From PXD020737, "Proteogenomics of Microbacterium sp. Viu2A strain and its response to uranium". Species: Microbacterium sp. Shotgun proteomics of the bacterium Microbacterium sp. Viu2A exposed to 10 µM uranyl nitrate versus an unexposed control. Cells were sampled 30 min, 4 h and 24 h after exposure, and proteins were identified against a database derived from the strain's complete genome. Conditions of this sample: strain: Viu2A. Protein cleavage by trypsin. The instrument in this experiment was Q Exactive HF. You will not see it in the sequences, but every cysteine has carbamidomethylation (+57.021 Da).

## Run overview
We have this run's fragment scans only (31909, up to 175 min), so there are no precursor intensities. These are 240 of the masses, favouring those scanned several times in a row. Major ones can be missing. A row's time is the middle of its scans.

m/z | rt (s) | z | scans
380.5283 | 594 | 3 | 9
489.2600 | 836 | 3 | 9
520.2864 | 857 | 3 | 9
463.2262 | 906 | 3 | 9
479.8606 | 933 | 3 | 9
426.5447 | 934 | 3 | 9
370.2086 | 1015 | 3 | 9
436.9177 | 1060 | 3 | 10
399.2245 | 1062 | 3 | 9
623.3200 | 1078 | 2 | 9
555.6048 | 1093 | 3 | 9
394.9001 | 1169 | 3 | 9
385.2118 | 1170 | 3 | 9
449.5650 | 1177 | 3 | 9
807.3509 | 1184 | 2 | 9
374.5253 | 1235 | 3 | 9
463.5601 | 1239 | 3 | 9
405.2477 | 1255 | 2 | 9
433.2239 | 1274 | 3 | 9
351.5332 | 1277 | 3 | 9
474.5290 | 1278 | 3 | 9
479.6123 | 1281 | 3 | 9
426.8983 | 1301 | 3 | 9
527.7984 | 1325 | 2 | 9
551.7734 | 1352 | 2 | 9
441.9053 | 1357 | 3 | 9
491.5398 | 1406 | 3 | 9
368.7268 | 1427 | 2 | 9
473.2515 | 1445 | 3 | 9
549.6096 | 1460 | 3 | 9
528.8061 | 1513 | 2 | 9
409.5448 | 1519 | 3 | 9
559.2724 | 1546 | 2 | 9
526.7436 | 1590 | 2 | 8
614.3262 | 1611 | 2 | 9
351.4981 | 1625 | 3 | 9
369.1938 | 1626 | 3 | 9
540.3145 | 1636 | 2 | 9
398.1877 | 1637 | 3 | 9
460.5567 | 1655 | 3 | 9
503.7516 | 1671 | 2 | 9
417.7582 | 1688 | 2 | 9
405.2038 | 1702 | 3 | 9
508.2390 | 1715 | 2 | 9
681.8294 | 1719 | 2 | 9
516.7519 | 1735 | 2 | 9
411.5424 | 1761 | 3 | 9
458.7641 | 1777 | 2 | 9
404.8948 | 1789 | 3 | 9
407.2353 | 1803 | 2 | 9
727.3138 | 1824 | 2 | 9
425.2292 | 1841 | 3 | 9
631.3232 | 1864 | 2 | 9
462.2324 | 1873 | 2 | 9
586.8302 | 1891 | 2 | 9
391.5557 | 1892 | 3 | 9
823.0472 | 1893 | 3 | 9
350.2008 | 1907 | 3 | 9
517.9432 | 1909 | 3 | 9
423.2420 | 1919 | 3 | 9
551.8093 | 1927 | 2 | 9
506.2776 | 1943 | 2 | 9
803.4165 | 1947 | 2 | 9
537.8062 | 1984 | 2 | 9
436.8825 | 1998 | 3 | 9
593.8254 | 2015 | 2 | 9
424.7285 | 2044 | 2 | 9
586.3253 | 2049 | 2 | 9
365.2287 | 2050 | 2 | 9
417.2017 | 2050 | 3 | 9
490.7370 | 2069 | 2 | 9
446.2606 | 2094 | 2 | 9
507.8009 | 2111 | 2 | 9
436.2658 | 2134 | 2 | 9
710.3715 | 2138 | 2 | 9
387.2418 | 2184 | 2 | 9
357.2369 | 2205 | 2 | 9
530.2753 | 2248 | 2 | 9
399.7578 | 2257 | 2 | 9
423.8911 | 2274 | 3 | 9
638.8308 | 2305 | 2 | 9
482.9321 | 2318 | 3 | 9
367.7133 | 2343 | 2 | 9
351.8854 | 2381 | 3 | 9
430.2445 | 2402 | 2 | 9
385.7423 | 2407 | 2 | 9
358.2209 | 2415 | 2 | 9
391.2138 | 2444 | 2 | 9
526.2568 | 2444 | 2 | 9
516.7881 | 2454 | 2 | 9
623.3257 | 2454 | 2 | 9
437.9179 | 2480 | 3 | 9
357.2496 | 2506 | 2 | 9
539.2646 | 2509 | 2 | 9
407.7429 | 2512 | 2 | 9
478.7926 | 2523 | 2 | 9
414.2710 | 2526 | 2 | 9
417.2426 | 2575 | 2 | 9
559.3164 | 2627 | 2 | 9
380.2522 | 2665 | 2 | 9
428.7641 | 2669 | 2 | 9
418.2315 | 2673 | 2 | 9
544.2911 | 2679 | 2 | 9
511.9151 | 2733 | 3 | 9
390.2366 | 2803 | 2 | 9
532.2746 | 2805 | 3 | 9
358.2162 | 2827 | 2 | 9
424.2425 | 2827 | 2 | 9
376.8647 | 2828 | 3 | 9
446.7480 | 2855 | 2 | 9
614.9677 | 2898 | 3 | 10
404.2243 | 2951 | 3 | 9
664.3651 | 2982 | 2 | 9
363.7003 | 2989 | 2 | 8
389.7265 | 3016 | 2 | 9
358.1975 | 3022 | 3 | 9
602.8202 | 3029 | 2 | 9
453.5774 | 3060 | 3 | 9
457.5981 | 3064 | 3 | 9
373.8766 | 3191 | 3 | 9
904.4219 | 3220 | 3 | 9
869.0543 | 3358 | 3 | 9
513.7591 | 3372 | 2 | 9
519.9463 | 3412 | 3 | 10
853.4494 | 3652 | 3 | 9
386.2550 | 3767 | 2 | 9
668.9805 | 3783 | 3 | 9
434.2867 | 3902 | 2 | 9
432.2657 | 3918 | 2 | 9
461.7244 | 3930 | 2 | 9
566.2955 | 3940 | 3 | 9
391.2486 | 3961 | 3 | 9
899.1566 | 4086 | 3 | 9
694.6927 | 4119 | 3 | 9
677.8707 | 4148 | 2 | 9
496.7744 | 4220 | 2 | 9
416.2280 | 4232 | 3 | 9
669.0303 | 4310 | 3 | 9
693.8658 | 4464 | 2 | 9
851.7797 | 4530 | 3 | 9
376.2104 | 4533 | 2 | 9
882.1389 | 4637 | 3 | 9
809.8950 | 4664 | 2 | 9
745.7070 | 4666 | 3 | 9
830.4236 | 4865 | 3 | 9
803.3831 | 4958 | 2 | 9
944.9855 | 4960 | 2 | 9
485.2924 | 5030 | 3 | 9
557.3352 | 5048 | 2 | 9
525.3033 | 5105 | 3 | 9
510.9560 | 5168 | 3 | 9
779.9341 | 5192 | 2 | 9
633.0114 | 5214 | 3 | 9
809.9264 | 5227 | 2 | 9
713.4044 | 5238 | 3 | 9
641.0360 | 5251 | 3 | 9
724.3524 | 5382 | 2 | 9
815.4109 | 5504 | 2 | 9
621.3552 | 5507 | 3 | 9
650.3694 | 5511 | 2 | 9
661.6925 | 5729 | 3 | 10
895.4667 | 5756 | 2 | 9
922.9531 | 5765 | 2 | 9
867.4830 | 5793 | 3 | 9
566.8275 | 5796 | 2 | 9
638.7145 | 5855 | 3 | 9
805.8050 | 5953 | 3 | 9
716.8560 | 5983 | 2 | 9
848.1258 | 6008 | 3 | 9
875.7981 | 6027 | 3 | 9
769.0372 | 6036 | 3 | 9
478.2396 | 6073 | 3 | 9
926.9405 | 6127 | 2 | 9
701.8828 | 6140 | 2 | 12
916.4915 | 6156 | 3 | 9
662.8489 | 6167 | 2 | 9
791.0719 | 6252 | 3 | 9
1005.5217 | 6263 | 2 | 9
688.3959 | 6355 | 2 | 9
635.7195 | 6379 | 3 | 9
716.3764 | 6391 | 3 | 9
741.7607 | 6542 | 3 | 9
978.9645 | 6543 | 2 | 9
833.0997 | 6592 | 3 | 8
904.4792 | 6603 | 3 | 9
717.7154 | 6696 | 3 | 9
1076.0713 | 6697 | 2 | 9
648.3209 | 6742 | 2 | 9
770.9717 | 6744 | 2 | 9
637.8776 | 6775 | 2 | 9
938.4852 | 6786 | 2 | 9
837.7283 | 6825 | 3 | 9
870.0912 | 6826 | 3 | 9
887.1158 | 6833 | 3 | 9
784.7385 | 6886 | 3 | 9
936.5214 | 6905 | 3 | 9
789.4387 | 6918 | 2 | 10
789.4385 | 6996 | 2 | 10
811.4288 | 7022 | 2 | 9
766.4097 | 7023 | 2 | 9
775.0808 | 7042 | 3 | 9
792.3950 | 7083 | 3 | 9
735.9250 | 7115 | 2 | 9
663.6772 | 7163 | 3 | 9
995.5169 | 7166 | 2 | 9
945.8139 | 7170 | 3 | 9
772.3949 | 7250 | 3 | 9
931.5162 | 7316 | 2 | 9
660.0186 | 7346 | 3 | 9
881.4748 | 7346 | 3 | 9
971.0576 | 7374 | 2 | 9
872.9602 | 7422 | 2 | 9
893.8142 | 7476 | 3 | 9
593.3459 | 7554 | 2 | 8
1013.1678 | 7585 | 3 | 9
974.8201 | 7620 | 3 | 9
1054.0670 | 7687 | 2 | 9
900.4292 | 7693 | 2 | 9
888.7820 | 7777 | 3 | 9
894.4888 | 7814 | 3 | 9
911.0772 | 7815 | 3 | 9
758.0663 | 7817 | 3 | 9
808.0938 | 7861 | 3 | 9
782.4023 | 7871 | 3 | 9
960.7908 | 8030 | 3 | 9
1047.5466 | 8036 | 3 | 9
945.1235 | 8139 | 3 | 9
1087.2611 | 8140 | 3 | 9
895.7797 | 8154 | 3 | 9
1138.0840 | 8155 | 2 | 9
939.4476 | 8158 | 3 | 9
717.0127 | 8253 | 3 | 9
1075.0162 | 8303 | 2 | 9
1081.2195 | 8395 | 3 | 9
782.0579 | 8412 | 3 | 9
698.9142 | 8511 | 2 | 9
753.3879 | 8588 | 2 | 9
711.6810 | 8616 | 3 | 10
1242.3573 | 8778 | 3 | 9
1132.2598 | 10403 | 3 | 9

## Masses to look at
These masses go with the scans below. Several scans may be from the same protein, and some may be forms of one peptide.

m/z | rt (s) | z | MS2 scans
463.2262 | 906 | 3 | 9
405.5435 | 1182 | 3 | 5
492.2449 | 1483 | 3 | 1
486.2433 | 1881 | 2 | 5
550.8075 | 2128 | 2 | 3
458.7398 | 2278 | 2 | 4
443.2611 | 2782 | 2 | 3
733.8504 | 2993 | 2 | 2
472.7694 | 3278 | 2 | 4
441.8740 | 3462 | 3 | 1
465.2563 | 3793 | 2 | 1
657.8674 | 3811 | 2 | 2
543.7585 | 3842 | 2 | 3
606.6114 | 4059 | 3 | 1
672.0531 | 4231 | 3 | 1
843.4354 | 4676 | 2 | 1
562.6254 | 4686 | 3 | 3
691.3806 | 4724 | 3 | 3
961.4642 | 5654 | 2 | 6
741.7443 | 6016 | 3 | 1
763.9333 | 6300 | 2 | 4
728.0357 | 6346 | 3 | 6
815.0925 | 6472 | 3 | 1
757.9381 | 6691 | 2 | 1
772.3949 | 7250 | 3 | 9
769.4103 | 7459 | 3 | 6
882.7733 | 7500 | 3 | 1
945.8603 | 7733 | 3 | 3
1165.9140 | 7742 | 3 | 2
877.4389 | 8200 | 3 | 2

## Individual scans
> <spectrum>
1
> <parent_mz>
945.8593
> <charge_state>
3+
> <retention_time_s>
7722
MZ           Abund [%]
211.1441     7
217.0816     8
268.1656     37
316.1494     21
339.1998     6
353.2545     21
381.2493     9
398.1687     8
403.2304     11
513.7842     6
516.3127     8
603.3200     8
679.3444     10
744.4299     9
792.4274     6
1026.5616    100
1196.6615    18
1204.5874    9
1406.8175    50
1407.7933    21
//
ID: GIIDAFPIQEQTIPLGLPGQDIIGQAK with an M+3 precursor
Estimated probability: 0.60
Ions assigned:
211.1441: PI internal
268.1656: PLG internal
381.2493: IPLG internal
398.1687: PGQD internal
403.2304: y_4
513.7842: y_10²⁺
516.3127: y_5
744.4299: y_7
1026.5616: y_10
1196.6615: y_12
1406.8175: y_14

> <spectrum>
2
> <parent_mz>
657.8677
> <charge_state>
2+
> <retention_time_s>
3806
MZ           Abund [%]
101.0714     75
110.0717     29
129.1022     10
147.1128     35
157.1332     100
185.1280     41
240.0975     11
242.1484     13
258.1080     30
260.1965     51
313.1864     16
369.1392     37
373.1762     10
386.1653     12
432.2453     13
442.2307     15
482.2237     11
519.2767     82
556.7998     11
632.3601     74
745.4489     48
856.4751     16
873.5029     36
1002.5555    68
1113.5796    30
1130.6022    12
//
ID: ALQEQIISGDIK
Estimated probability: 0.99
Ions assigned:
101.0714: imm(Q)
129.1022: y_1-H2O
147.1128: y_1
157.1332: a_2
185.1280: b_2
240.0975: QE-H2O internal
242.1484: LQ internal
258.1080: QE internal
260.1965: y_2
313.1864: b_3
386.1653: QEQ internal
432.2453: y_4
442.2307: b_4
519.2767: y_5
556.7998: y_10-H2O²⁺
632.3601: y_6
745.4489: y_7
856.4751: y_8-NH3
873.5029: y_8
1113.5796: y_10-NH3
1130.6022: y_10

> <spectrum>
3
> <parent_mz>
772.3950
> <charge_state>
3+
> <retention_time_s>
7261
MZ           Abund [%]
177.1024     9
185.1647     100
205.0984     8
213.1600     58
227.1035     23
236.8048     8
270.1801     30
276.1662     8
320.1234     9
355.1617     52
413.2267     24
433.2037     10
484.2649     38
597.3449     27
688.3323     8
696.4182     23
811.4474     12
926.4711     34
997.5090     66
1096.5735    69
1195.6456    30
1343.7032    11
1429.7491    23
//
ID: VLGFDPEQSFVVADDVIAHTR
Estimated probability: 0.99
Ions assigned:
177.1024: GF-CO internal
185.1647: a_2
205.0984: GF internal
213.1600: b_2
227.1035: PE internal
270.1801: b_3
276.1662: y_2
320.1234: GFD internal
355.1617: PEQ internal
413.2267: y_3
484.2649: y_4
597.3449: y_5
688.3323: PEQSFV internal
696.4182: y_6
811.4474: y_7
926.4711: y_8
997.5090: y_9
1096.5735: y_10
1195.6456: y_11
1429.7491: y_13

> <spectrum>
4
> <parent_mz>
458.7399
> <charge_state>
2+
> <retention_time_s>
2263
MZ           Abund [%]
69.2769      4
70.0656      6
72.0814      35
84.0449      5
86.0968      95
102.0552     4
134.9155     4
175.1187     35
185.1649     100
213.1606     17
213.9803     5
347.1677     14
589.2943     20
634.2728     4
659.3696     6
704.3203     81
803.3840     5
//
ID: LVDELGDR
Estimated probability: 0.99
Ions assigned:
72.0814: imm(V)
84.0449: imm(E-H2O)
86.0968: imm(L/I)
102.0552: imm(E)
175.1187: y_1
185.1649: a_2
213.1606: b_2
347.1677: y_3
589.2943: y_5
704.3203: y_6
803.3840: y_7

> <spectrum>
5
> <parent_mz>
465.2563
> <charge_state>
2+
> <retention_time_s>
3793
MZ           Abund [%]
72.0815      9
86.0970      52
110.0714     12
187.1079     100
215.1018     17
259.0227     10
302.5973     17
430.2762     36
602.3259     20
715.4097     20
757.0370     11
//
ID: DVLGDVGVR
Estimated probability: 0.90
Ions assigned:
72.0815: imm(V)
86.0970: imm(L/I)
187.1079: a_2
215.1018: b_2
430.2762: y_4
602.3259: y_6
715.4097: y_7

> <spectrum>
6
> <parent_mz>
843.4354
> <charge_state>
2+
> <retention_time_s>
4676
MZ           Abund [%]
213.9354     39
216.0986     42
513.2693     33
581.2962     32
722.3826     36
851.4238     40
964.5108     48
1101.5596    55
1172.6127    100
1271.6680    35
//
ID: NTAQVAHLESFLAER
Estimated probability: 0.99
Ions assigned:
216.0986: b_2
722.3826: y_6
851.4238: y_7
964.5108: y_8
1101.5596: y_9
1172.6127: y_10
1271.6680: y_11

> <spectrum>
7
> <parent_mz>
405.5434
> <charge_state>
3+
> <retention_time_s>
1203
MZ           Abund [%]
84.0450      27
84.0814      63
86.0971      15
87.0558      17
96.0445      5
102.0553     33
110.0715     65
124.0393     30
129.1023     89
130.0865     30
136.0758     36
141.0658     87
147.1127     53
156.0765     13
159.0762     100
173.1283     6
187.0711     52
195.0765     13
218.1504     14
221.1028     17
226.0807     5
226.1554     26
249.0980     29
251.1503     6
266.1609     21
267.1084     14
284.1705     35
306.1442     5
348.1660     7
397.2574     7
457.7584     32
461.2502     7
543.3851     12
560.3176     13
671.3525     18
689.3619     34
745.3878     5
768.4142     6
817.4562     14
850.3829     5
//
ID: GENPKEYLHK
Estimated probability: 0.99
Ions assigned:
84.0450: imm(E-H2O)
84.0814: imm(K-NH3)
86.0971: imm(L/I)
87.0558: imm(N)
102.0553: imm(E)
110.0715: imm(H)
129.1023: y_1-H2O
130.0865: y_1-NH3
136.0758: imm(Y)
147.1127: y_1
159.0762: a_2
187.0711: b_2
226.1554: PK internal
251.1503: LH internal
266.1609: y_2-H2O
284.1705: y_2
397.2574: y_3
457.7584: y_7²⁺
560.3176: y_4
671.3525: y_5-H2O
689.3619: y_5
817.4562: y_6

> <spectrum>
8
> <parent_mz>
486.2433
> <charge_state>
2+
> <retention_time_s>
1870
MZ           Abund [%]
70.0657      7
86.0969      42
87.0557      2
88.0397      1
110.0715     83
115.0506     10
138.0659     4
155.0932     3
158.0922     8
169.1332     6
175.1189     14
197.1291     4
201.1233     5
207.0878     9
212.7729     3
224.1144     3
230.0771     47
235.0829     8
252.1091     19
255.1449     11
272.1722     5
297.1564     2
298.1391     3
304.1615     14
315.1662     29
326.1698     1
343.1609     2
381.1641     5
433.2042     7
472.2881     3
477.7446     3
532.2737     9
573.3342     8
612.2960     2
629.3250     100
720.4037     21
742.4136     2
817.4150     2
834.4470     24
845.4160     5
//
ID: GGDLPVEER
Estimated probability: 0.99
Ions assigned:
70.0657: imm(P)
86.0969: imm(L/I)
87.0557: a_2
88.0397: imm(D)
115.0506: b_2
158.0922: y_1-NH3
169.1332: PV-CO internal
175.1189: y_1
197.1291: PV internal
230.0771: b_3
304.1615: y_2
315.1662: y_5²⁺
326.1698: DLP internal
343.1609: b_4
433.2042: y_3
532.2737: y_4
612.2960: y_5-NH3
629.3250: y_5
742.4136: y_6
Likely interfering peptide: HNFTSIPR (2+), giving b_2 252.1091, y_2 272.1722, y_4 472.2881, y_5 573.3342, y_6 720.4037, y_7 834.4470

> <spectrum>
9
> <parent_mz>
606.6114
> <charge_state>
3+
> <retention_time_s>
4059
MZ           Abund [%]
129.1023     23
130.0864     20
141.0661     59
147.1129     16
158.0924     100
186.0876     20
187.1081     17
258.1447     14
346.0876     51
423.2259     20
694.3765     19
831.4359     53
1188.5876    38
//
ID: NADDDVDELHATVFEK
Estimated probability: 0.90
Ions assigned:
129.1023: y_1-H2O
130.0864: y_1-NH3
147.1129: y_1
158.0924: a_2
186.0876: b_2
258.1447: y_2-H2O
346.0876: DDD internal
423.2259: y_3
694.3765: y_6
831.4359: y_7
1188.5876: y_10

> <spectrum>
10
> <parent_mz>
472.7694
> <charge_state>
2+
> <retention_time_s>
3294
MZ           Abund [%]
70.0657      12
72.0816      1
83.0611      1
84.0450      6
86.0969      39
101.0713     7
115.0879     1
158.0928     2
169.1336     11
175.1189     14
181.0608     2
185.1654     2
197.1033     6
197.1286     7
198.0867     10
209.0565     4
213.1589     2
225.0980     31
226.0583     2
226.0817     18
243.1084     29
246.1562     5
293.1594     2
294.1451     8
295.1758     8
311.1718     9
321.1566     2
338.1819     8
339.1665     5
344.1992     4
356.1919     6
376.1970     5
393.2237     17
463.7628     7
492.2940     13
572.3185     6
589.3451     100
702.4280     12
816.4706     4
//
ID: QNIPVFAR
Estimated probability: 0.99
Ions assigned:
70.0657: imm(P)
72.0816: imm(V)
84.0450: imm(Q-NH3)
86.0969: imm(L/I)
101.0713: a_1
158.0928: y_1-NH3
169.1336: PV-CO internal
175.1189: y_1
197.1286: PV internal
225.0980: b_2-H2O
226.0817: b_2-NH3
243.1084: b_2
246.1562: y_2
295.1758: y_5²⁺
338.1819: b_3-H2O
339.1665: b_3-NH3
344.1992: PVF internal
356.1919: b_3
376.1970: y_3-NH3
393.2237: y_3
463.7628: p-H2O²⁺
492.2940: y_4
572.3185: y_5-NH3
589.3451: y_5
702.4280: y_6
816.4706: y_7

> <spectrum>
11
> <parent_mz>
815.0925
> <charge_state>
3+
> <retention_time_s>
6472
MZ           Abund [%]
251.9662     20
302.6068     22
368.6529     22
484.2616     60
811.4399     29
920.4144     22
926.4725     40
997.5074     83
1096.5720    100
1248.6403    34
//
Compared with scan 3, this peptide measures about 128.09 Da heavier. Recurring here: scan 3's y_4, y_7, y_8, y_9 and y_10.
ID: KVLGFDPEQSFVVADDVIAHTR
Estimated probability: 0.90
Ions assigned:
484.2616: y_4
811.4399: y_7
926.4725: y_8
997.5074: y_9
1096.5720: y_10
1248.6403: b_11

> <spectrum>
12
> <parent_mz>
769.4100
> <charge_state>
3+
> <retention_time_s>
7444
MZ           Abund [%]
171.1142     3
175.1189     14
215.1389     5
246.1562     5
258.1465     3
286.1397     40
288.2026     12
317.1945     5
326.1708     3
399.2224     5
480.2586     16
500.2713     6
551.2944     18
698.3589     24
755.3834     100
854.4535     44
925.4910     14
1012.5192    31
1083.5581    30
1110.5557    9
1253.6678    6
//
ID: GVEITTGPLGQGLASAVGFAYAAR
Estimated probability: 0.99
Ions assigned:
171.1142: LG internal
175.1189: y_1
215.1389: IT internal
246.1562: y_2
258.1465: a_3
286.1397: b_3
317.1945: y_3
399.2224: b_4
480.2586: y_4
500.2713: b_5
551.2944: y_5
698.3589: y_6
755.3834: b_8
854.4535: y_8
925.4910: b_10
1012.5192: y_10
1083.5581: y_11
1253.6678: y_13

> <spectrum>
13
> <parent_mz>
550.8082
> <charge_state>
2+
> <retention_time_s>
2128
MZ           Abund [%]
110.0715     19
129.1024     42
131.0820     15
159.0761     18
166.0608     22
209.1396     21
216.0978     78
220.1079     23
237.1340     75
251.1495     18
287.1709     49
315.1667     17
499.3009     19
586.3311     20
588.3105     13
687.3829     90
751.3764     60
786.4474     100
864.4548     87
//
ID: SAGVVTSPGGIR
Estimated probability: 0.99
Ions assigned:
131.0820: a_2
159.0761: b_2
216.0978: b_3
287.1709: a_4
315.1667: b_4
499.3009: y_5
586.3311: y_6
687.3829: y_7
786.4474: y_8

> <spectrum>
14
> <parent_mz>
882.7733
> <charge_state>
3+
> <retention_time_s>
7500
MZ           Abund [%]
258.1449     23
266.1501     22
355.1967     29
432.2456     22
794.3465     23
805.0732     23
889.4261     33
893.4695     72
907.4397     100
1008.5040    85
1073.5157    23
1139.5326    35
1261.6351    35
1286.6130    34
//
ID: VGTFGGM(ox)QIPSVAVFMDGYQLGVEK
Estimated probability: 0.90
Ions assigned:
258.1449: b_3
355.1967: PSVA internal
432.2456: y_4
794.3465: b_8
889.4261: b_9-H2O
893.4695: y_8
907.4397: b_9
1008.5040: y_9
1073.5157: b_11-H2O
1139.5326: y_10
1261.6351: b_13
1286.6130: y_11

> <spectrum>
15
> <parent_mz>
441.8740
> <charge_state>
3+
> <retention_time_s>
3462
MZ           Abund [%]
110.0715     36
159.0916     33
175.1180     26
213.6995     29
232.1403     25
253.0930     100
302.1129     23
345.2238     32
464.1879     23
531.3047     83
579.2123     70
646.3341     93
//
ID: HDPNDVDWLGR
Estimated probability: 0.99
Ions assigned:
110.0715: imm(H)
159.0916: imm(W)
175.1180: y_1
232.1403: y_2
253.0930: b_2
302.1129: DW internal
345.2238: y_3
464.1879: b_4
531.3047: y_4
579.2123: b_5
646.3341: y_5

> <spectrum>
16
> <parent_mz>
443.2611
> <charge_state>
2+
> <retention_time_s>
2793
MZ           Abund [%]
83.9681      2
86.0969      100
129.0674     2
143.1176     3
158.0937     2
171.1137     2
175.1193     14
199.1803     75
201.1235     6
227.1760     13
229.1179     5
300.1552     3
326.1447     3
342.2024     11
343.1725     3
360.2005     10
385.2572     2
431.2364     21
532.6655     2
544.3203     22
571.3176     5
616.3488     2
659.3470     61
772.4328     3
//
ID: LIDLAGQR
Estimated probability: 0.99
Ions assigned:
86.0969: imm(L/I)
129.0674: AG internal
158.0937: y_1-NH3
175.1193: y_1
199.1803: a_2
201.1235: ID-CO internal
227.1760: b_2
229.1179: ID internal
300.1552: DLA internal
342.2024: b_3
343.1725: y_3-NH3
360.2005: y_3
431.2364: y_4
544.3203: y_5
659.3470: y_6
772.4328: y_7

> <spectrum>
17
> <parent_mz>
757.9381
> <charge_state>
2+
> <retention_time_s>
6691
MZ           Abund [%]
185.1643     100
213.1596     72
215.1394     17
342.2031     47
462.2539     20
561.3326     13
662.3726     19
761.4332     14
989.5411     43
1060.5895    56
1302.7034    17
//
ID: LVEIADLVTVSIDK
Estimated probability: 0.99
Ions assigned:
185.1643: a_2
213.1596: b_2
342.2031: b_3
462.2539: y_4
561.3326: y_5
662.3726: y_6
761.4332: y_7
989.5411: y_9
1060.5895: y_10
1302.7034: y_12

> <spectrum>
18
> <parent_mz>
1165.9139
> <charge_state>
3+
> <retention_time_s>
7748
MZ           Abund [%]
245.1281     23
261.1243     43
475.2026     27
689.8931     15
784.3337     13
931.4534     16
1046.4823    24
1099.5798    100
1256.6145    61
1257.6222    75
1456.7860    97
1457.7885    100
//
ID: KGEADVTMVDPLPYMTYQPFLPEVAAGSIEAR
Estimated probability: 0.60
Ions assigned:
245.1281: PF internal
261.1243: PY internal
784.3337: PYMTYQ internal
931.4534: b_9
1046.4823: b_10
1099.5798: y_11
1256.6145: b_12
1257.6222: b_12 isotope
1456.7860: y_14
1457.7885: y_14 isotope

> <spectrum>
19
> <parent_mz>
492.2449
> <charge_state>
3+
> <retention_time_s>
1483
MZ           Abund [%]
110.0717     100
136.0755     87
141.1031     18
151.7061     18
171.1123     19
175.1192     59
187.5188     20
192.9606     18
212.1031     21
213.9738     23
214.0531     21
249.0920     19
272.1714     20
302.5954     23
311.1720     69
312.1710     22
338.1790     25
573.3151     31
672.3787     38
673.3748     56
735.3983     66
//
ID: not identified

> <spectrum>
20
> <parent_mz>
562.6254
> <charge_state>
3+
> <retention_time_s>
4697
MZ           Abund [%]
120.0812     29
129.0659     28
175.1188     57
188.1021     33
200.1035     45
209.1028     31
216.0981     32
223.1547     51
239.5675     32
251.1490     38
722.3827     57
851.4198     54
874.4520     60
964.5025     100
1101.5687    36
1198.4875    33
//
The same neutral mass as scan 6, at another charge and at about the same time. Shared peaks include that scan's b_2, y_6, y_7 and y_9.
ID: NTAQVAHLESFLAER
Estimated probability: 0.90
Ions assigned:
120.0812: imm(F)
175.1188: y_1
188.1021: y_3²⁺
200.1035: AQ internal
209.1028: AH internal
216.0981: b_2
223.1547: HL-CO internal
251.1490: HL internal
722.3827: y_6
851.4198: y_7
1101.5687: y_9

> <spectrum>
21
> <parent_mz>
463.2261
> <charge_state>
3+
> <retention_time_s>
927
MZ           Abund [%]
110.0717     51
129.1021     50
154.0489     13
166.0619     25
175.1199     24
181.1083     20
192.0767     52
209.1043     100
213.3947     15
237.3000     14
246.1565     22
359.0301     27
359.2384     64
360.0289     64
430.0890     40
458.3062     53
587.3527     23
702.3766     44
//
ID: AHSM(ox)DKDEVIAR
Estimated probability: 0.99
Ions assigned:
110.0717: imm(H)
175.1199: y_1
181.1083: a_2
209.1043: b_2
246.1565: y_2
359.2384: y_3
458.3062: y_4
587.3527: y_5
702.3766: y_6

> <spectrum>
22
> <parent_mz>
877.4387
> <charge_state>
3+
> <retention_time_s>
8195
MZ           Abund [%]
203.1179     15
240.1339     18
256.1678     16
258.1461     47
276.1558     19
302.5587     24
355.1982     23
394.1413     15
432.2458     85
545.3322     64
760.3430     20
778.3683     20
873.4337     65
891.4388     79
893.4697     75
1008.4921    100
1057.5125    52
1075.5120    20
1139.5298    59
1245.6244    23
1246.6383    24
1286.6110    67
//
Compared with scan 14, the neutral mass is about 16.00 Da lighter. Recurring here: that scan's b_3, y_4, y_8, y_9, y_10 and y_11. Moved by the same mass: that scan's b_9 to 891.4388, b_13 to 1245.6244.
ID: VGTFGGMQIPSVAVFMDGYQLGVEK
Estimated probability: 0.99
Ions assigned:
240.1339: b_3-H2O
258.1461: b_3
276.1558: y_2
355.1982: PSVA internal
394.1413: FMD internal
432.2458: y_4
545.3322: y_5
760.3430: b_8-H2O
778.3683: b_8
873.4337: b_9-H2O
891.4388: b_9
893.4697: y_8
1008.4921: y_9
1057.5125: b_11-H2O
1075.5120: b_11
1139.5298: y_10
1245.6244: b_13
1246.6383: b_13 isotope
1286.6110: y_11

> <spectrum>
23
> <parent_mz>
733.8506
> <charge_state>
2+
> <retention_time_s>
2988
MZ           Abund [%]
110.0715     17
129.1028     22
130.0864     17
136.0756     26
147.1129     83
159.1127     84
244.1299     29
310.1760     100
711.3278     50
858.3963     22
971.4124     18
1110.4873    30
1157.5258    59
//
ID: SVGIDHFGASADYK
Estimated probability: 0.90
Ions assigned:
110.0715: imm(H)
129.1028: y_1-H2O
130.0864: y_1-NH3
136.0756: imm(Y)
147.1129: y_1
159.1127: a_2
244.1299: b_3
310.1760: y_2
711.3278: y_7
858.3963: y_8
1110.4873: y_10
1157.5258: b_12

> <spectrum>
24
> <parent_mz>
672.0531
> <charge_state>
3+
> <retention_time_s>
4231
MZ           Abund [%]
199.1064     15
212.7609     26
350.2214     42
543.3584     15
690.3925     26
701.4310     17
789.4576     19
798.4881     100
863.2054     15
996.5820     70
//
ID: VLHPTAAVAGTPTPSAIAAIR
Estimated probability: 0.90
Ions assigned:
199.1064: PT internal
350.2214: b_3
543.3584: y_5
690.3925: b_7
701.4310: y_7
789.4576: b_8
798.4881: y_8
996.5820: y_10

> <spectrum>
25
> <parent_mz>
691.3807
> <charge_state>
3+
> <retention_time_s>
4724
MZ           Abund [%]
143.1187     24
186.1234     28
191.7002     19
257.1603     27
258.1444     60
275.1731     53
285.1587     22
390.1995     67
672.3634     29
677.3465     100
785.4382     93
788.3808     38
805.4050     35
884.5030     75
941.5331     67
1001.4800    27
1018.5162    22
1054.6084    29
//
ID: KLTAEELVGLNVQSTVDQK
Estimated probability: 0.99
Ions assigned:
257.1603: y_2-H2O
258.1444: y_2-NH3
275.1731: y_2
390.1995: y_3
672.3634: b_6
677.3465: y_6
785.4382: b_7
788.3808: y_7-NH3
805.4050: y_7
884.5030: b_8
941.5331: b_9
1001.4800: y_9-NH3
1018.5162: y_9
1054.6084: b_10

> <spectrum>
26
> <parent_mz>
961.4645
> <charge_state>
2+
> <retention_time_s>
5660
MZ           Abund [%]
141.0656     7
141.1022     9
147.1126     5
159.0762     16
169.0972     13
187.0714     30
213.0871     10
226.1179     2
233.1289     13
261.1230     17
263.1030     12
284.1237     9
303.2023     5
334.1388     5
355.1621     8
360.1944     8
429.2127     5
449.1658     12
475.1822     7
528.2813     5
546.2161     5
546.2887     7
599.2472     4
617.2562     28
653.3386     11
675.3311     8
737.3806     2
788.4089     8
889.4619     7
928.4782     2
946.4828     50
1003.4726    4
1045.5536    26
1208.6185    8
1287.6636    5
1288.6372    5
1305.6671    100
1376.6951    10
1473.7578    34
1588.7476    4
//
ID: GEFDPAPYVGTLENEGVK
Estimated probability: 0.99
Ions assigned:
141.1022: PA-CO internal
147.1126: y_1
159.0762: a_2
169.0972: PA internal
187.0714: b_2
213.0871: DP internal
233.1289: PY-CO internal
261.1230: PY internal
263.1030: FD internal
284.1237: DPA internal
303.2023: y_3
334.1388: b_3
360.1944: PYV internal
429.2127: PAPY internal
449.1658: b_4
528.2813: y_5-H2O
546.2161: b_5
546.2887: y_5
599.2472: b_6-H2O
617.2562: b_6
653.3386: y_12²⁺
675.3311: y_6
737.3806: y_14²⁺
788.4089: y_7
889.4619: y_8
928.4782: y_9-H2O
946.4828: y_9
1045.5536: y_10
1208.6185: y_11
1287.6636: y_12-H2O
1288.6372: y_12-NH3
1305.6671: y_12
1376.6951: y_13
1473.7578: y_14

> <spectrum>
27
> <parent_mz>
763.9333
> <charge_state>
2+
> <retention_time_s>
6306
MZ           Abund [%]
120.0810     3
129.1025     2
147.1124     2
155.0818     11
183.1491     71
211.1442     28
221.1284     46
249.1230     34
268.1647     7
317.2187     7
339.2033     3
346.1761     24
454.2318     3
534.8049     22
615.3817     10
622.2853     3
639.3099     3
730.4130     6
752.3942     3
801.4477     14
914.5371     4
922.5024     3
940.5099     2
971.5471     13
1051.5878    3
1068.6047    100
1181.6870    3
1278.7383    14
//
ID: TFPIPGIADNAIGLK
Estimated probability: 0.99
Ions assigned:
120.0810: imm(F)
129.1025: y_1-H2O
147.1124: y_1
155.0818: PG internal
183.1491: PI-CO internal
211.1442: PI internal
221.1284: a_2
249.1230: b_2
268.1647: IPG internal
317.2187: y_3
339.2033: PGIA internal
346.1761: b_3
454.2318: PGIAD internal
534.8049: y_11²⁺
615.3817: y_6
730.4130: y_7
801.4477: y_8
914.5371: y_9
971.5471: y_10
1068.6047: y_11
1181.6870: y_12
1278.7383: y_13

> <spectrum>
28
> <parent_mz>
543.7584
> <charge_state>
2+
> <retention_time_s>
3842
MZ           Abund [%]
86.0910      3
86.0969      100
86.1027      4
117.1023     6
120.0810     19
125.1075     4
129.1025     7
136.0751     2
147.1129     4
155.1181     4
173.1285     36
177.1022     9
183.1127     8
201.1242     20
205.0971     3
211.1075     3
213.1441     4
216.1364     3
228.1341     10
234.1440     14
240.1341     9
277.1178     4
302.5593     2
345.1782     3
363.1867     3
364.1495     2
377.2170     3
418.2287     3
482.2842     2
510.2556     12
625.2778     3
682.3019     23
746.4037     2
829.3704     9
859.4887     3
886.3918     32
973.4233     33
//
ID: LSGFGDFESK
Estimated probability: 0.99
Ions assigned:
86.0969: imm(L/I)
120.0810: imm(F)
129.1025: y_1-H2O
147.1129: y_1
173.1285: a_2
177.1022: GF-CO internal
183.1127: b_2-H2O
201.1242: b_2
205.0971: GF internal
216.1364: y_2-H2O
234.1440: y_2
240.1341: b_3-H2O
277.1178: FE internal
345.1782: y_3-H2O
363.1867: y_3
364.1495: FES internal
510.2556: y_4
625.2778: y_5
682.3019: y_6
829.3704: y_7
886.3918: y_8
973.4233: y_9

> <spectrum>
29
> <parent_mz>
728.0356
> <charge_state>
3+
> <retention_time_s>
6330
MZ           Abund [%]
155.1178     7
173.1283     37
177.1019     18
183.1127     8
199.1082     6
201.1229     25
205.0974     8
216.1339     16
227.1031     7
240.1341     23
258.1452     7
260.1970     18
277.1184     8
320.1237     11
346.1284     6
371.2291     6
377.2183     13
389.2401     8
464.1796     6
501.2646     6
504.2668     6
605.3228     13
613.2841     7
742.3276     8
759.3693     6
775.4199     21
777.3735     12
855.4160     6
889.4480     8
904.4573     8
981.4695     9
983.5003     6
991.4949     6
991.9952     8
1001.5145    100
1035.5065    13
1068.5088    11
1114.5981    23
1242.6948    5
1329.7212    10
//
Relative to scan 28, this peptide measures about 1095.58 Da heavier. Recurring here: scan 28's b_2. Moved by the same mass: that scan's y_1 to 1242.6948 (y_11 here), y_2 to 1329.7212 (y_12 here).
ID: LSGFGDFESKLPEGLTDELK
Estimated probability: 0.99
Ions assigned:
173.1283: a_2
177.1019: GF-CO internal
183.1127: b_2-H2O
199.1082: PE-CO internal
201.1229: b_2
205.0974: GF internal
216.1339: SK internal
227.1031: PE internal
240.1341: b_3-H2O
258.1452: b_3
260.1970: y_2
277.1184: FE internal
320.1237: FGD internal
371.2291: y_3-H2O
389.2401: y_3
501.2646: y_9²⁺
504.2668: y_4
613.2841: PEGLTD internal
775.4199: y_7
889.4480: y_16²⁺
904.4573: y_8
983.5003: y_9-H2O
991.4949: y_18²⁺
991.9952: y_18²⁺ isotope
1001.5145: y_9
1068.5088: b_10
1114.5981: y_10
1242.6948: y_11
1329.7212: y_12

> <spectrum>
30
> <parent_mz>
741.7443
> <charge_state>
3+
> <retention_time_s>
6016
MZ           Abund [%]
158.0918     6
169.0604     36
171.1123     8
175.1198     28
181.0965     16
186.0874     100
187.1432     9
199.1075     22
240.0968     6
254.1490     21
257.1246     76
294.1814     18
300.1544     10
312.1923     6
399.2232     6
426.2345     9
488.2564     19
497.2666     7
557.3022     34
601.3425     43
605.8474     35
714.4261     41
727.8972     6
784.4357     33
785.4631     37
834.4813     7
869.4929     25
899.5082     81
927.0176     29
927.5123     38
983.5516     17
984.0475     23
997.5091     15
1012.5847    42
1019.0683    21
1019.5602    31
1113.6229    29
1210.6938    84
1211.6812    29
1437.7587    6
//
ID: GQALDAVILLDVPREESLQR with an M+1 precursor
Estimated probability: 0.90
Ions assigned:
158.0918: a_2
169.0604: b_2-NH3
171.1123: AV internal
175.1198: y_1
186.0874: b_2
240.0968: b_3-NH3
257.1246: b_3
300.1544: ALD internal
399.2232: LDAV internal
557.3022: y_9²⁺
727.8972: y_12²⁺
784.4357: y_13²⁺
869.4929: y_15²⁺
927.0176: y_16²⁺
927.5123: y_16²⁺ isotope
983.5516: y_17²⁺
984.0475: y_17²⁺ isotope
997.5091: y_8-NH3
1019.0683: y_18²⁺
1113.6229: y_9
1437.7587: y_12-NH3

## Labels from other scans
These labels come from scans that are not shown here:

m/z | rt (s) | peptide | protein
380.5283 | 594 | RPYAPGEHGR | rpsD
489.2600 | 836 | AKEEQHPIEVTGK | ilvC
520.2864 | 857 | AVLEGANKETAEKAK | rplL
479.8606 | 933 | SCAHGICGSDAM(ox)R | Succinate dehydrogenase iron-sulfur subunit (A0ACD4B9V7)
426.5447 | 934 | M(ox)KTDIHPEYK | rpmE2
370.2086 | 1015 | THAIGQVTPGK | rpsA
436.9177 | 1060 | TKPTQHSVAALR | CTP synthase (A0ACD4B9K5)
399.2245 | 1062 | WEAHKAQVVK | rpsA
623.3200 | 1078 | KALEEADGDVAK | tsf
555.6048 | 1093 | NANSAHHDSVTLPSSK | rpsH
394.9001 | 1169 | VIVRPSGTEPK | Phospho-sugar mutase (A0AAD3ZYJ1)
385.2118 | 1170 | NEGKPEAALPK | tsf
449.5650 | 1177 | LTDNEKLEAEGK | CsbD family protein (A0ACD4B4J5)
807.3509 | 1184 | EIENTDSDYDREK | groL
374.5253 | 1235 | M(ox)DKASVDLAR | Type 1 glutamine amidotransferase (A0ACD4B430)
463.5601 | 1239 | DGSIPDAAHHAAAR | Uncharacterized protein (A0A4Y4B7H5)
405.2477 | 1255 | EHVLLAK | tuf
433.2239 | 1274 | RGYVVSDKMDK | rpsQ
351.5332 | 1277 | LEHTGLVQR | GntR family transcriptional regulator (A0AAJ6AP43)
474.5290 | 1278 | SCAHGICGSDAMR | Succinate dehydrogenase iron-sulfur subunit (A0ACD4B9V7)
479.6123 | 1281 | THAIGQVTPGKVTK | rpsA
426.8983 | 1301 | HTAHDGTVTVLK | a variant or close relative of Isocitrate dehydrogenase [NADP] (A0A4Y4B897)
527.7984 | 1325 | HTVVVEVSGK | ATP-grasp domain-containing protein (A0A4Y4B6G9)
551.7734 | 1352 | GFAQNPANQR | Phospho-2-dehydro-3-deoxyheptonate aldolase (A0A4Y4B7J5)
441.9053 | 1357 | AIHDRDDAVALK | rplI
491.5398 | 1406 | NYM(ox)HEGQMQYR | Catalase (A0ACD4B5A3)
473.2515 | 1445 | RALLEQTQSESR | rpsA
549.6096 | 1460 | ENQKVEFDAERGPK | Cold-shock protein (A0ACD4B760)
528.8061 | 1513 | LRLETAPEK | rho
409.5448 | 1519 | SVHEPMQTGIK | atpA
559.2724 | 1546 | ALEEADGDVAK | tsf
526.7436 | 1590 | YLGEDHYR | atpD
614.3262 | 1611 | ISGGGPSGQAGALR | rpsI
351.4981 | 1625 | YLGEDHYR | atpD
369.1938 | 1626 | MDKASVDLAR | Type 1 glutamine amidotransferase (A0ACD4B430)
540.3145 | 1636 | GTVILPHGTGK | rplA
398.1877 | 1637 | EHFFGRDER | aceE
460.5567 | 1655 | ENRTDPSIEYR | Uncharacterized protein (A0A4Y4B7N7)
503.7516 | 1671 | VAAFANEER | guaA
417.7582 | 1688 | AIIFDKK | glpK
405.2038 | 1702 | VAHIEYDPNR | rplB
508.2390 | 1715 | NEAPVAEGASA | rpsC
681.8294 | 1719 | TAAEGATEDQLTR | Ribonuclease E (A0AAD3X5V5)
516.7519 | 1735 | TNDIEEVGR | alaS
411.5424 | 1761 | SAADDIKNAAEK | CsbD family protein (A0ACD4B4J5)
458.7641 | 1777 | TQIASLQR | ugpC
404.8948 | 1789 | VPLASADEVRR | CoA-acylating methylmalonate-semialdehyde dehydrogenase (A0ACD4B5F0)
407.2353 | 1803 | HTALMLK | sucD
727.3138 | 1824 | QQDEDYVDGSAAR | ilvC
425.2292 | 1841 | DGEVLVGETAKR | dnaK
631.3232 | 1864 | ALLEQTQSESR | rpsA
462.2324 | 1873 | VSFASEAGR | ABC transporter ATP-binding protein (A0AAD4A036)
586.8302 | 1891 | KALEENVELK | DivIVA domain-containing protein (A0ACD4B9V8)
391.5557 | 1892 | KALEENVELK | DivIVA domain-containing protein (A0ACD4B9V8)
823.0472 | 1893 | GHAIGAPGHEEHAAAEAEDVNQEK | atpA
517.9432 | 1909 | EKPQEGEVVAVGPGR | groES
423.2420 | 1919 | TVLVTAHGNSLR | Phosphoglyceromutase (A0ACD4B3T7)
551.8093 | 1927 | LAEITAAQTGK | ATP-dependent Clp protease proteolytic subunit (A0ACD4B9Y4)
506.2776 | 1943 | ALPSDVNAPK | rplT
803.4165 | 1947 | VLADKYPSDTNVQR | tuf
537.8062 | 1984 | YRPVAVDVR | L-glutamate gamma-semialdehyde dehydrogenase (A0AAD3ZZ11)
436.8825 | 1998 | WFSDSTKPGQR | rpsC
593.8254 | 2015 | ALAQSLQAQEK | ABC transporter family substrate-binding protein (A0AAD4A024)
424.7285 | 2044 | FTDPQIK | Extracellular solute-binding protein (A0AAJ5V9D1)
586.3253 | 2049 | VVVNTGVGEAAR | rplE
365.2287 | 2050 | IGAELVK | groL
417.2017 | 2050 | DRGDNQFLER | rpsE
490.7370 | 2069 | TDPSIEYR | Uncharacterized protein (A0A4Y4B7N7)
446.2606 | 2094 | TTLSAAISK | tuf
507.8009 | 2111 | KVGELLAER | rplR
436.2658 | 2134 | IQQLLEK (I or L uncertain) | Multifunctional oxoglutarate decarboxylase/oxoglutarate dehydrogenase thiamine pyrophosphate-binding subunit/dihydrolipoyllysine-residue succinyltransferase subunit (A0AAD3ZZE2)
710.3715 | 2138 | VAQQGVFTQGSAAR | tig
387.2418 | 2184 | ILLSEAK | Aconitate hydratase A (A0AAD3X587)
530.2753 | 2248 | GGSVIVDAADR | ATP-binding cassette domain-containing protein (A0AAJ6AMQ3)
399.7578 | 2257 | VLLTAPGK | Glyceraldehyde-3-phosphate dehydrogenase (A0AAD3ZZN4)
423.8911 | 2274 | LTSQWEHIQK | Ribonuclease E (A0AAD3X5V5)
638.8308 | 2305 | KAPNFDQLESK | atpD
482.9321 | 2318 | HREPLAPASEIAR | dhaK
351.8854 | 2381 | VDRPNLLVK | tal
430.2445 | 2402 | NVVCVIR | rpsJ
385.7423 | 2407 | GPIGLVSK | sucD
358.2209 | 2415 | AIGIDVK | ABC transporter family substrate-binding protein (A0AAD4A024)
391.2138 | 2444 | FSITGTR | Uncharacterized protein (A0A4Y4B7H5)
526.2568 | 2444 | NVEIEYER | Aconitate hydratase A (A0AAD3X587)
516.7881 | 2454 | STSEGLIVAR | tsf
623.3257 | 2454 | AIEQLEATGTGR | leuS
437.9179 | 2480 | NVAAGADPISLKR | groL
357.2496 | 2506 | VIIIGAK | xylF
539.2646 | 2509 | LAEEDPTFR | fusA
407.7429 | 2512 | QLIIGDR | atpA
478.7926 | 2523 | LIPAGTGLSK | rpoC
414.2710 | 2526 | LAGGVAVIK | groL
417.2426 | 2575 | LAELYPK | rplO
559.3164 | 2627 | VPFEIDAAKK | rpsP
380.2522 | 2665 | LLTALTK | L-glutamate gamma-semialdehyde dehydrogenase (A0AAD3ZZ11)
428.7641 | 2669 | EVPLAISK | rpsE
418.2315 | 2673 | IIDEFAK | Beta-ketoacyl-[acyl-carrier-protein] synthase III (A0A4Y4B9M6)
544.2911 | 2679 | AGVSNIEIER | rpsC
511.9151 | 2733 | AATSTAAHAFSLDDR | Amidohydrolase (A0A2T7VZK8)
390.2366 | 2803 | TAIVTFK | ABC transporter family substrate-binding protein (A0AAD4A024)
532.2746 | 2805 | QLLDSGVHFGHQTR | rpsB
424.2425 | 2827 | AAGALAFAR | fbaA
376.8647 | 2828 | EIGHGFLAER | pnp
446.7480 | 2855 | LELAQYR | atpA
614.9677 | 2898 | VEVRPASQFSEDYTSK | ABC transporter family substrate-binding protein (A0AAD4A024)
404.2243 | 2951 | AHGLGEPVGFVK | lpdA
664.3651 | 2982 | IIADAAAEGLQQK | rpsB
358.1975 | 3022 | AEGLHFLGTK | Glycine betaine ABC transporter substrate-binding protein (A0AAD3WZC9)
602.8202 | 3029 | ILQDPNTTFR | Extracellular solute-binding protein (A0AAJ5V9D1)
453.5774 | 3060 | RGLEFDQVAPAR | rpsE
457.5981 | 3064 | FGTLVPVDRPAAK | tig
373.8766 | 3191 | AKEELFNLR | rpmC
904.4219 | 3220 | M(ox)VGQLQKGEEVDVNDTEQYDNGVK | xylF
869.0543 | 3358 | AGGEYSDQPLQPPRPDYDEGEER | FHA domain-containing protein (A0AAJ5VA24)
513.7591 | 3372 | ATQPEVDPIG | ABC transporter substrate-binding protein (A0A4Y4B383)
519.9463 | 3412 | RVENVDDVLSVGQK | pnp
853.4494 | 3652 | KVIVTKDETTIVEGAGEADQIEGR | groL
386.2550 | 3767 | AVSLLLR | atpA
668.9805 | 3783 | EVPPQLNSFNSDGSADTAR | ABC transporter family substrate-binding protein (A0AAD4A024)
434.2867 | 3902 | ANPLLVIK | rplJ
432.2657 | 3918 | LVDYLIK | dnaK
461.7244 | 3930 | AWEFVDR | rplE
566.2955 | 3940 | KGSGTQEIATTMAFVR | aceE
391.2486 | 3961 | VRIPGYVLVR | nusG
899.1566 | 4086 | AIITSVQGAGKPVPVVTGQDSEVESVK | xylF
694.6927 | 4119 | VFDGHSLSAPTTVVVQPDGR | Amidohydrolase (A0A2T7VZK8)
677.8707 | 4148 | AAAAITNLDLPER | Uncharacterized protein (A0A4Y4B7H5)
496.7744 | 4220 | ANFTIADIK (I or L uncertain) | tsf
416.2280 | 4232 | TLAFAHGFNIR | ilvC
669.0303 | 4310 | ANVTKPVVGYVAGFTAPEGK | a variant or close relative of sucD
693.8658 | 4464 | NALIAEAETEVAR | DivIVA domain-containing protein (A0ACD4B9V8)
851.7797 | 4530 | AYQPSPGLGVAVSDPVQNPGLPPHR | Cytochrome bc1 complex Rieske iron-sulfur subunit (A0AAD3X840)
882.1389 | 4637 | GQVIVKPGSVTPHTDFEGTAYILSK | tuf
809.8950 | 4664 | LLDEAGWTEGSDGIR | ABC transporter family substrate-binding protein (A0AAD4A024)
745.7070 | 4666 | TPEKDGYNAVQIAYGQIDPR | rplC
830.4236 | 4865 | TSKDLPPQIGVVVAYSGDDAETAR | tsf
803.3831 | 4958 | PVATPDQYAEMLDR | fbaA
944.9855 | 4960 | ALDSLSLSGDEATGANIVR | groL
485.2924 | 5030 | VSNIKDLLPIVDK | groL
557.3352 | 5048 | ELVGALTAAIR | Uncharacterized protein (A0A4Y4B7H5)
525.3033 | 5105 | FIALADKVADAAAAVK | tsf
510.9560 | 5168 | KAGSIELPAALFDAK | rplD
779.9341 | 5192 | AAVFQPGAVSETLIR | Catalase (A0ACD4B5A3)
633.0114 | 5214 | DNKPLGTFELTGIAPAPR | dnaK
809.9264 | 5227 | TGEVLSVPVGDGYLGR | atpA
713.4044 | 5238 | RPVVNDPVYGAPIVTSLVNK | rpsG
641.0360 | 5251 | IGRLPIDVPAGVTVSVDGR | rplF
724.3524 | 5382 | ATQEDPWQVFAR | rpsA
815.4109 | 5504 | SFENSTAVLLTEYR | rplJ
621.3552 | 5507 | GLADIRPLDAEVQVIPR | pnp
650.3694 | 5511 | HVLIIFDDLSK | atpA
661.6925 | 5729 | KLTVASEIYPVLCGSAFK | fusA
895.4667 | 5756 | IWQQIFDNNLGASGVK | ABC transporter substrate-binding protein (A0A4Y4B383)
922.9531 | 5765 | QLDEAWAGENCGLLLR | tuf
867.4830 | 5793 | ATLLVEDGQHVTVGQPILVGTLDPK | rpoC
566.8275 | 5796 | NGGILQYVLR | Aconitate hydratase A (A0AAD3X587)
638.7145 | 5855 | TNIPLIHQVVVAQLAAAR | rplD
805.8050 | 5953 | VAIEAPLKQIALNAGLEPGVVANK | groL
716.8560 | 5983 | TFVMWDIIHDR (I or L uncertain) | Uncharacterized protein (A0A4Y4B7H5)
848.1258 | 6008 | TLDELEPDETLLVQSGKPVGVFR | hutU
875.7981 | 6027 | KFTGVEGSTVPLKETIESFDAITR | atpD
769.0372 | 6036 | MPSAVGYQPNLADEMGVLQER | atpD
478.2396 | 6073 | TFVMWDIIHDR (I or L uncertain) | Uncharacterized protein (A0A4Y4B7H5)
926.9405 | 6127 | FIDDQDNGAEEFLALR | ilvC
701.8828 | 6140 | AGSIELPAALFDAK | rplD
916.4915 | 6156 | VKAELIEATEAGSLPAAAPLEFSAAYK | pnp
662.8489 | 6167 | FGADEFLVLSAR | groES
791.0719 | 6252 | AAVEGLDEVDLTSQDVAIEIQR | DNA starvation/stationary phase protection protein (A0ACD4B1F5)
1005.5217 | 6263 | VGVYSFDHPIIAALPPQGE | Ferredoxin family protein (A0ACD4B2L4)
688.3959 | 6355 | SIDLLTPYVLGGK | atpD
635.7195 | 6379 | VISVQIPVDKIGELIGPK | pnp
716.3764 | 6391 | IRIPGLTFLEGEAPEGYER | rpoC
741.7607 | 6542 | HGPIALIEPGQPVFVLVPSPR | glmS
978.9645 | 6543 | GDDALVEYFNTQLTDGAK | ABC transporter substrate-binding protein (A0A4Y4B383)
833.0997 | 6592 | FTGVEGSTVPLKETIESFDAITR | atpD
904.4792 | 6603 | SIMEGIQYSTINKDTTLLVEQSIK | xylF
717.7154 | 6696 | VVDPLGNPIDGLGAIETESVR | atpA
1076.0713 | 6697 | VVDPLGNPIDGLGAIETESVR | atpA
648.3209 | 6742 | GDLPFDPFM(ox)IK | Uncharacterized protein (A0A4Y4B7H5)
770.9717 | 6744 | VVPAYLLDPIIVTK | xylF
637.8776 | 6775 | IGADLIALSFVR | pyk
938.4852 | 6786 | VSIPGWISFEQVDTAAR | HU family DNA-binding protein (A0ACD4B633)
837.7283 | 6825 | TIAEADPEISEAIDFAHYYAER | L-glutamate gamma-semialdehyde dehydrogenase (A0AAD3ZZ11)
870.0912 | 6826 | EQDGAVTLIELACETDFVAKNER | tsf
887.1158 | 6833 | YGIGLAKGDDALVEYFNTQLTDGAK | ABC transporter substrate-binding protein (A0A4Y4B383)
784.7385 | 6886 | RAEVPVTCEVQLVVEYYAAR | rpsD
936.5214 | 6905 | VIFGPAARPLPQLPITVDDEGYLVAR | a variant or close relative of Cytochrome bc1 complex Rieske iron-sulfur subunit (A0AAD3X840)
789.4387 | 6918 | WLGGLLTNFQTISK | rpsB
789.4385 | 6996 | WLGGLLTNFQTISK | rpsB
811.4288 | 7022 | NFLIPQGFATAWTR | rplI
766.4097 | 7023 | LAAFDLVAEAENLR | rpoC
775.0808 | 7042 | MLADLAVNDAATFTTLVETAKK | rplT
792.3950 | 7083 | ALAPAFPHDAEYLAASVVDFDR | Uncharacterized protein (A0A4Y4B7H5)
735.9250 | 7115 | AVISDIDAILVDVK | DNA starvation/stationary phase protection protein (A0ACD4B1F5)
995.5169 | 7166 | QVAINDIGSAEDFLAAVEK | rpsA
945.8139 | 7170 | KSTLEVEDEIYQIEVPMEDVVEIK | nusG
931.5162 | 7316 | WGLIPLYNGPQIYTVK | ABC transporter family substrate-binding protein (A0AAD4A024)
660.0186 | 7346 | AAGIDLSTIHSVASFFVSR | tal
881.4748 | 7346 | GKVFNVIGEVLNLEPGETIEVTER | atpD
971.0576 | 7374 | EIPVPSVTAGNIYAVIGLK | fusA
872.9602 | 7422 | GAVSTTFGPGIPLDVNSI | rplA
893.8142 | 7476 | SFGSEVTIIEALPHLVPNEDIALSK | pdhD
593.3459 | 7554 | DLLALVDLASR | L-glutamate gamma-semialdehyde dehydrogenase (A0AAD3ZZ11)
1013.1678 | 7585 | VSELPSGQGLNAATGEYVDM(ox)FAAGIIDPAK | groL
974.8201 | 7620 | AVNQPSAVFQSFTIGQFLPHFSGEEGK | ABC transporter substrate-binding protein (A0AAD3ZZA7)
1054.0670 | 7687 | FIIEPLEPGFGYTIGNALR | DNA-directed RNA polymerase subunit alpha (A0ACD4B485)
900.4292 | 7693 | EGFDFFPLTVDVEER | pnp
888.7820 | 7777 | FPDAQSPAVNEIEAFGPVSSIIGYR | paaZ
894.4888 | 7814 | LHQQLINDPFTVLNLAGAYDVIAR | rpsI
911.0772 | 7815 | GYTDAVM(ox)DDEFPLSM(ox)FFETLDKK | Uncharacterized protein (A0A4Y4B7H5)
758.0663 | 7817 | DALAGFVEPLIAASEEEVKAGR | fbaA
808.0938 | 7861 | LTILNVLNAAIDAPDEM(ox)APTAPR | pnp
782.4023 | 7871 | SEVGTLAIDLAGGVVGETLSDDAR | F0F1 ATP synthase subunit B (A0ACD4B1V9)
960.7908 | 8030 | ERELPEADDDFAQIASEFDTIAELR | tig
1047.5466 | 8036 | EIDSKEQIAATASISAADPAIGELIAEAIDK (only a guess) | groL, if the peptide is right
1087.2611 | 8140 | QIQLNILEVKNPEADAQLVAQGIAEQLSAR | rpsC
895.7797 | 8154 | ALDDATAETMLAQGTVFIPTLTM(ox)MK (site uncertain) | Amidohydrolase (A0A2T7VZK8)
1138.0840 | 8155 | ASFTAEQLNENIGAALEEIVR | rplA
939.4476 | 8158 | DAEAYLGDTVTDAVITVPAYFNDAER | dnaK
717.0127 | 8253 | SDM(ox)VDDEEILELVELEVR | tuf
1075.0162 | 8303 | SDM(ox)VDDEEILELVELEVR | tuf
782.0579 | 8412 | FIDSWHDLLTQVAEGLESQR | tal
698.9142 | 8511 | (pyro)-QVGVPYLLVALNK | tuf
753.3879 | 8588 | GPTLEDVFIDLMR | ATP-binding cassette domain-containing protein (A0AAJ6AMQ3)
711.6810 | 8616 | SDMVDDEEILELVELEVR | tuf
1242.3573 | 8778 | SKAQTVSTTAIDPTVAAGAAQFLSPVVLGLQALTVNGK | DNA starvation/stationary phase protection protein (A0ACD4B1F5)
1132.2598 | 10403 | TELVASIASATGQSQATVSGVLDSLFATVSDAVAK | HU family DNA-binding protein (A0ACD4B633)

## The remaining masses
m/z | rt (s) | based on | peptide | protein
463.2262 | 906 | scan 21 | AHSM(ox)DKDEVIAR | RNA helicase (A0AAD3X5I7)
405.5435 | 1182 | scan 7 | GENPKEYLHK | Dehydrogenase (A0A4Y4B5A4)
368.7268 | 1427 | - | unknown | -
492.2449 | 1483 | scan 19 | unknown | -
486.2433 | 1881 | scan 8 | GGDLPVEER | Dehydrogenase (A0A4Y4B5A4)
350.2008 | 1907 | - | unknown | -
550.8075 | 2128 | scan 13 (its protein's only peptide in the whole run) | SAGVVTSPGGIR | Fibronectin type III (A0A4Y4B7G3) (rests on one peptide)
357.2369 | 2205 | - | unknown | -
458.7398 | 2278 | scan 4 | LVDELGDR | RNA helicase (A0AAD3X5I7)
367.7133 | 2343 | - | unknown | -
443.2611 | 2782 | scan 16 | LIDLAGQR | RNA helicase (A0AAD3X5I7)
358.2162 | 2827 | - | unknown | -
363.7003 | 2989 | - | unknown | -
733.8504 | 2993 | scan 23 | SVGIDHFGASADYK | Transketolase (A0AAD4A0F8)
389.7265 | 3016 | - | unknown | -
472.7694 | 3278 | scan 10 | QNIPVFAR | Transketolase (A0AAD4A0F8)
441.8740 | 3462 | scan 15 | HDPNDVDWLGR | Transketolase (A0AAD4A0F8)
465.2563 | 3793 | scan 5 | DVLGDVGVR | hflX
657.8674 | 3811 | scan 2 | ALQEQIISGDIK | BMP family ABC transporter substrate-binding protein (A0ACD4B9L2)
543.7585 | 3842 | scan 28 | LSGFGDFESK | BMP family ABC transporter substrate-binding protein (A0ACD4B9L2)
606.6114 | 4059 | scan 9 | NADDDVDELHATVFEK | Phosphate-specific transport system accessory protein PhoU (A0A4Y4B596)
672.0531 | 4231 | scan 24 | VLHPTAAVAGTPTPSAIAAIR | isochorismate synthase (A0AAD3X336)
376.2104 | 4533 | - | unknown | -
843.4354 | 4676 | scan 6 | NTAQVAHLESFLAER | adk
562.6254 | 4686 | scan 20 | NTAQVAHLESFLAER | adk
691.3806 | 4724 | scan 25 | KLTAEELVGLNVQSTVDQK | ABC transporter substrate-binding protein (A0AAJ5VBG1)
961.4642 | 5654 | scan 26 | GEFDPAPYVGTLENEGVK | BMP family ABC transporter substrate-binding protein (A0ACD4B9L2)
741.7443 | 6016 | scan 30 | GQALDAVILLDVPREESLQR with an M+1 precursor | adk
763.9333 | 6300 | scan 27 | TFPIPGIADNAIGLK | Dehydrogenase (A0A4Y4B5A4)
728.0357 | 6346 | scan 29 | LSGFGDFESKLPEGLTDELK | BMP family ABC transporter substrate-binding protein (A0ACD4B9L2)
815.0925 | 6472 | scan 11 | KVLGFDPEQSFVVADDVIAHTR | Transketolase (A0AAD4A0F8)
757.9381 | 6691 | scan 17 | LVEIADLVTVSIDK | Phosphate-specific transport system accessory protein PhoU (A0A4Y4B596)
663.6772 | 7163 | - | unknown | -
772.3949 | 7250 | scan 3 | VLGFDPEQSFVVADDVIAHTR | Transketolase (A0AAD4A0F8)
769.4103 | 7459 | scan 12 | GVEITTGPLGQGLASAVGFAYAAR | Transketolase (A0AAD4A0F8)
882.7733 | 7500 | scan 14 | VGTFGGM(ox)QIPSVAVFMDGYQLGVEK | BMP family ABC transporter substrate-binding protein (A0ACD4B9L2)
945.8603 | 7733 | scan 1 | GIIDAFPIQEQTIPLGLPGQDIIGQAK with an M+3 precursor (uncertain) | a variant or close relative of RNA helicase (A0AAD3X5I7), if the peptide is right
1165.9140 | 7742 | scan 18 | KGEADVTMVDPLPYMTYQPFLPEVAAGSIEAR (uncertain) | Dehydrogenase (A0A4Y4B5A4), if the peptide is right
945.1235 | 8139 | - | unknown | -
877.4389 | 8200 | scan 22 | VGTFGGMQIPSVAVFMDGYQLGVEK | BMP family ABC transporter substrate-binding protein (A0ACD4B9L2)
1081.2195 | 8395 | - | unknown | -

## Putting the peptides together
- Scans 2, 14, 22, 26, 28 and 29: 5 peptides of BMP family ABC transporter substrate-binding protein (NMQ05_06230, A0ACD4B9L2, Microbacterium maritypicum). These scans cover residues 178-202 and 314-363 of its 373 residues.
- Scans 3, 10, 11, 12, 15 and 23: 6 peptides of Transketolase (F6W70_09390, A0AAD4A0F8, Microbacterium maritypicum). These scans cover residues 53-63, 114-137, 290-311, 543-550 and 660-673 of its 703 residues.
- Scans 4, 16 and 21: 3 peptides of RNA helicase (F6W70_05590, A0AAD3X5I7, Microbacterium maritypicum). These scans cover residues 132-139, 225-236 and 259-266 of its 506 residues. Scan 1 may belong here too.
- Scans 6, 20 and 30: 2 peptides of Adenylate kinase (adk, A0A4Y4B4T9, Microbacterium maritypicum). These scans cover residues 93-127 of its 201 residues.
- Scans 7, 8 and 27: 3 peptides of Dehydrogenase (MLI01_18460, A0A4Y4B5A4, Microbacterium maritypicum). These scans cover residues 120-134, 279-287 and 353-362 of its 507 residues. Scan 18 may belong here too.
- Scans 9 and 17: 2 peptides of Phosphate-specific transport system accessory protein PhoU (MLI01_05350, A0A4Y4B596, Microbacterium maritypicum). These scans cover residues 20-33 and 156-171 of its 240 residues.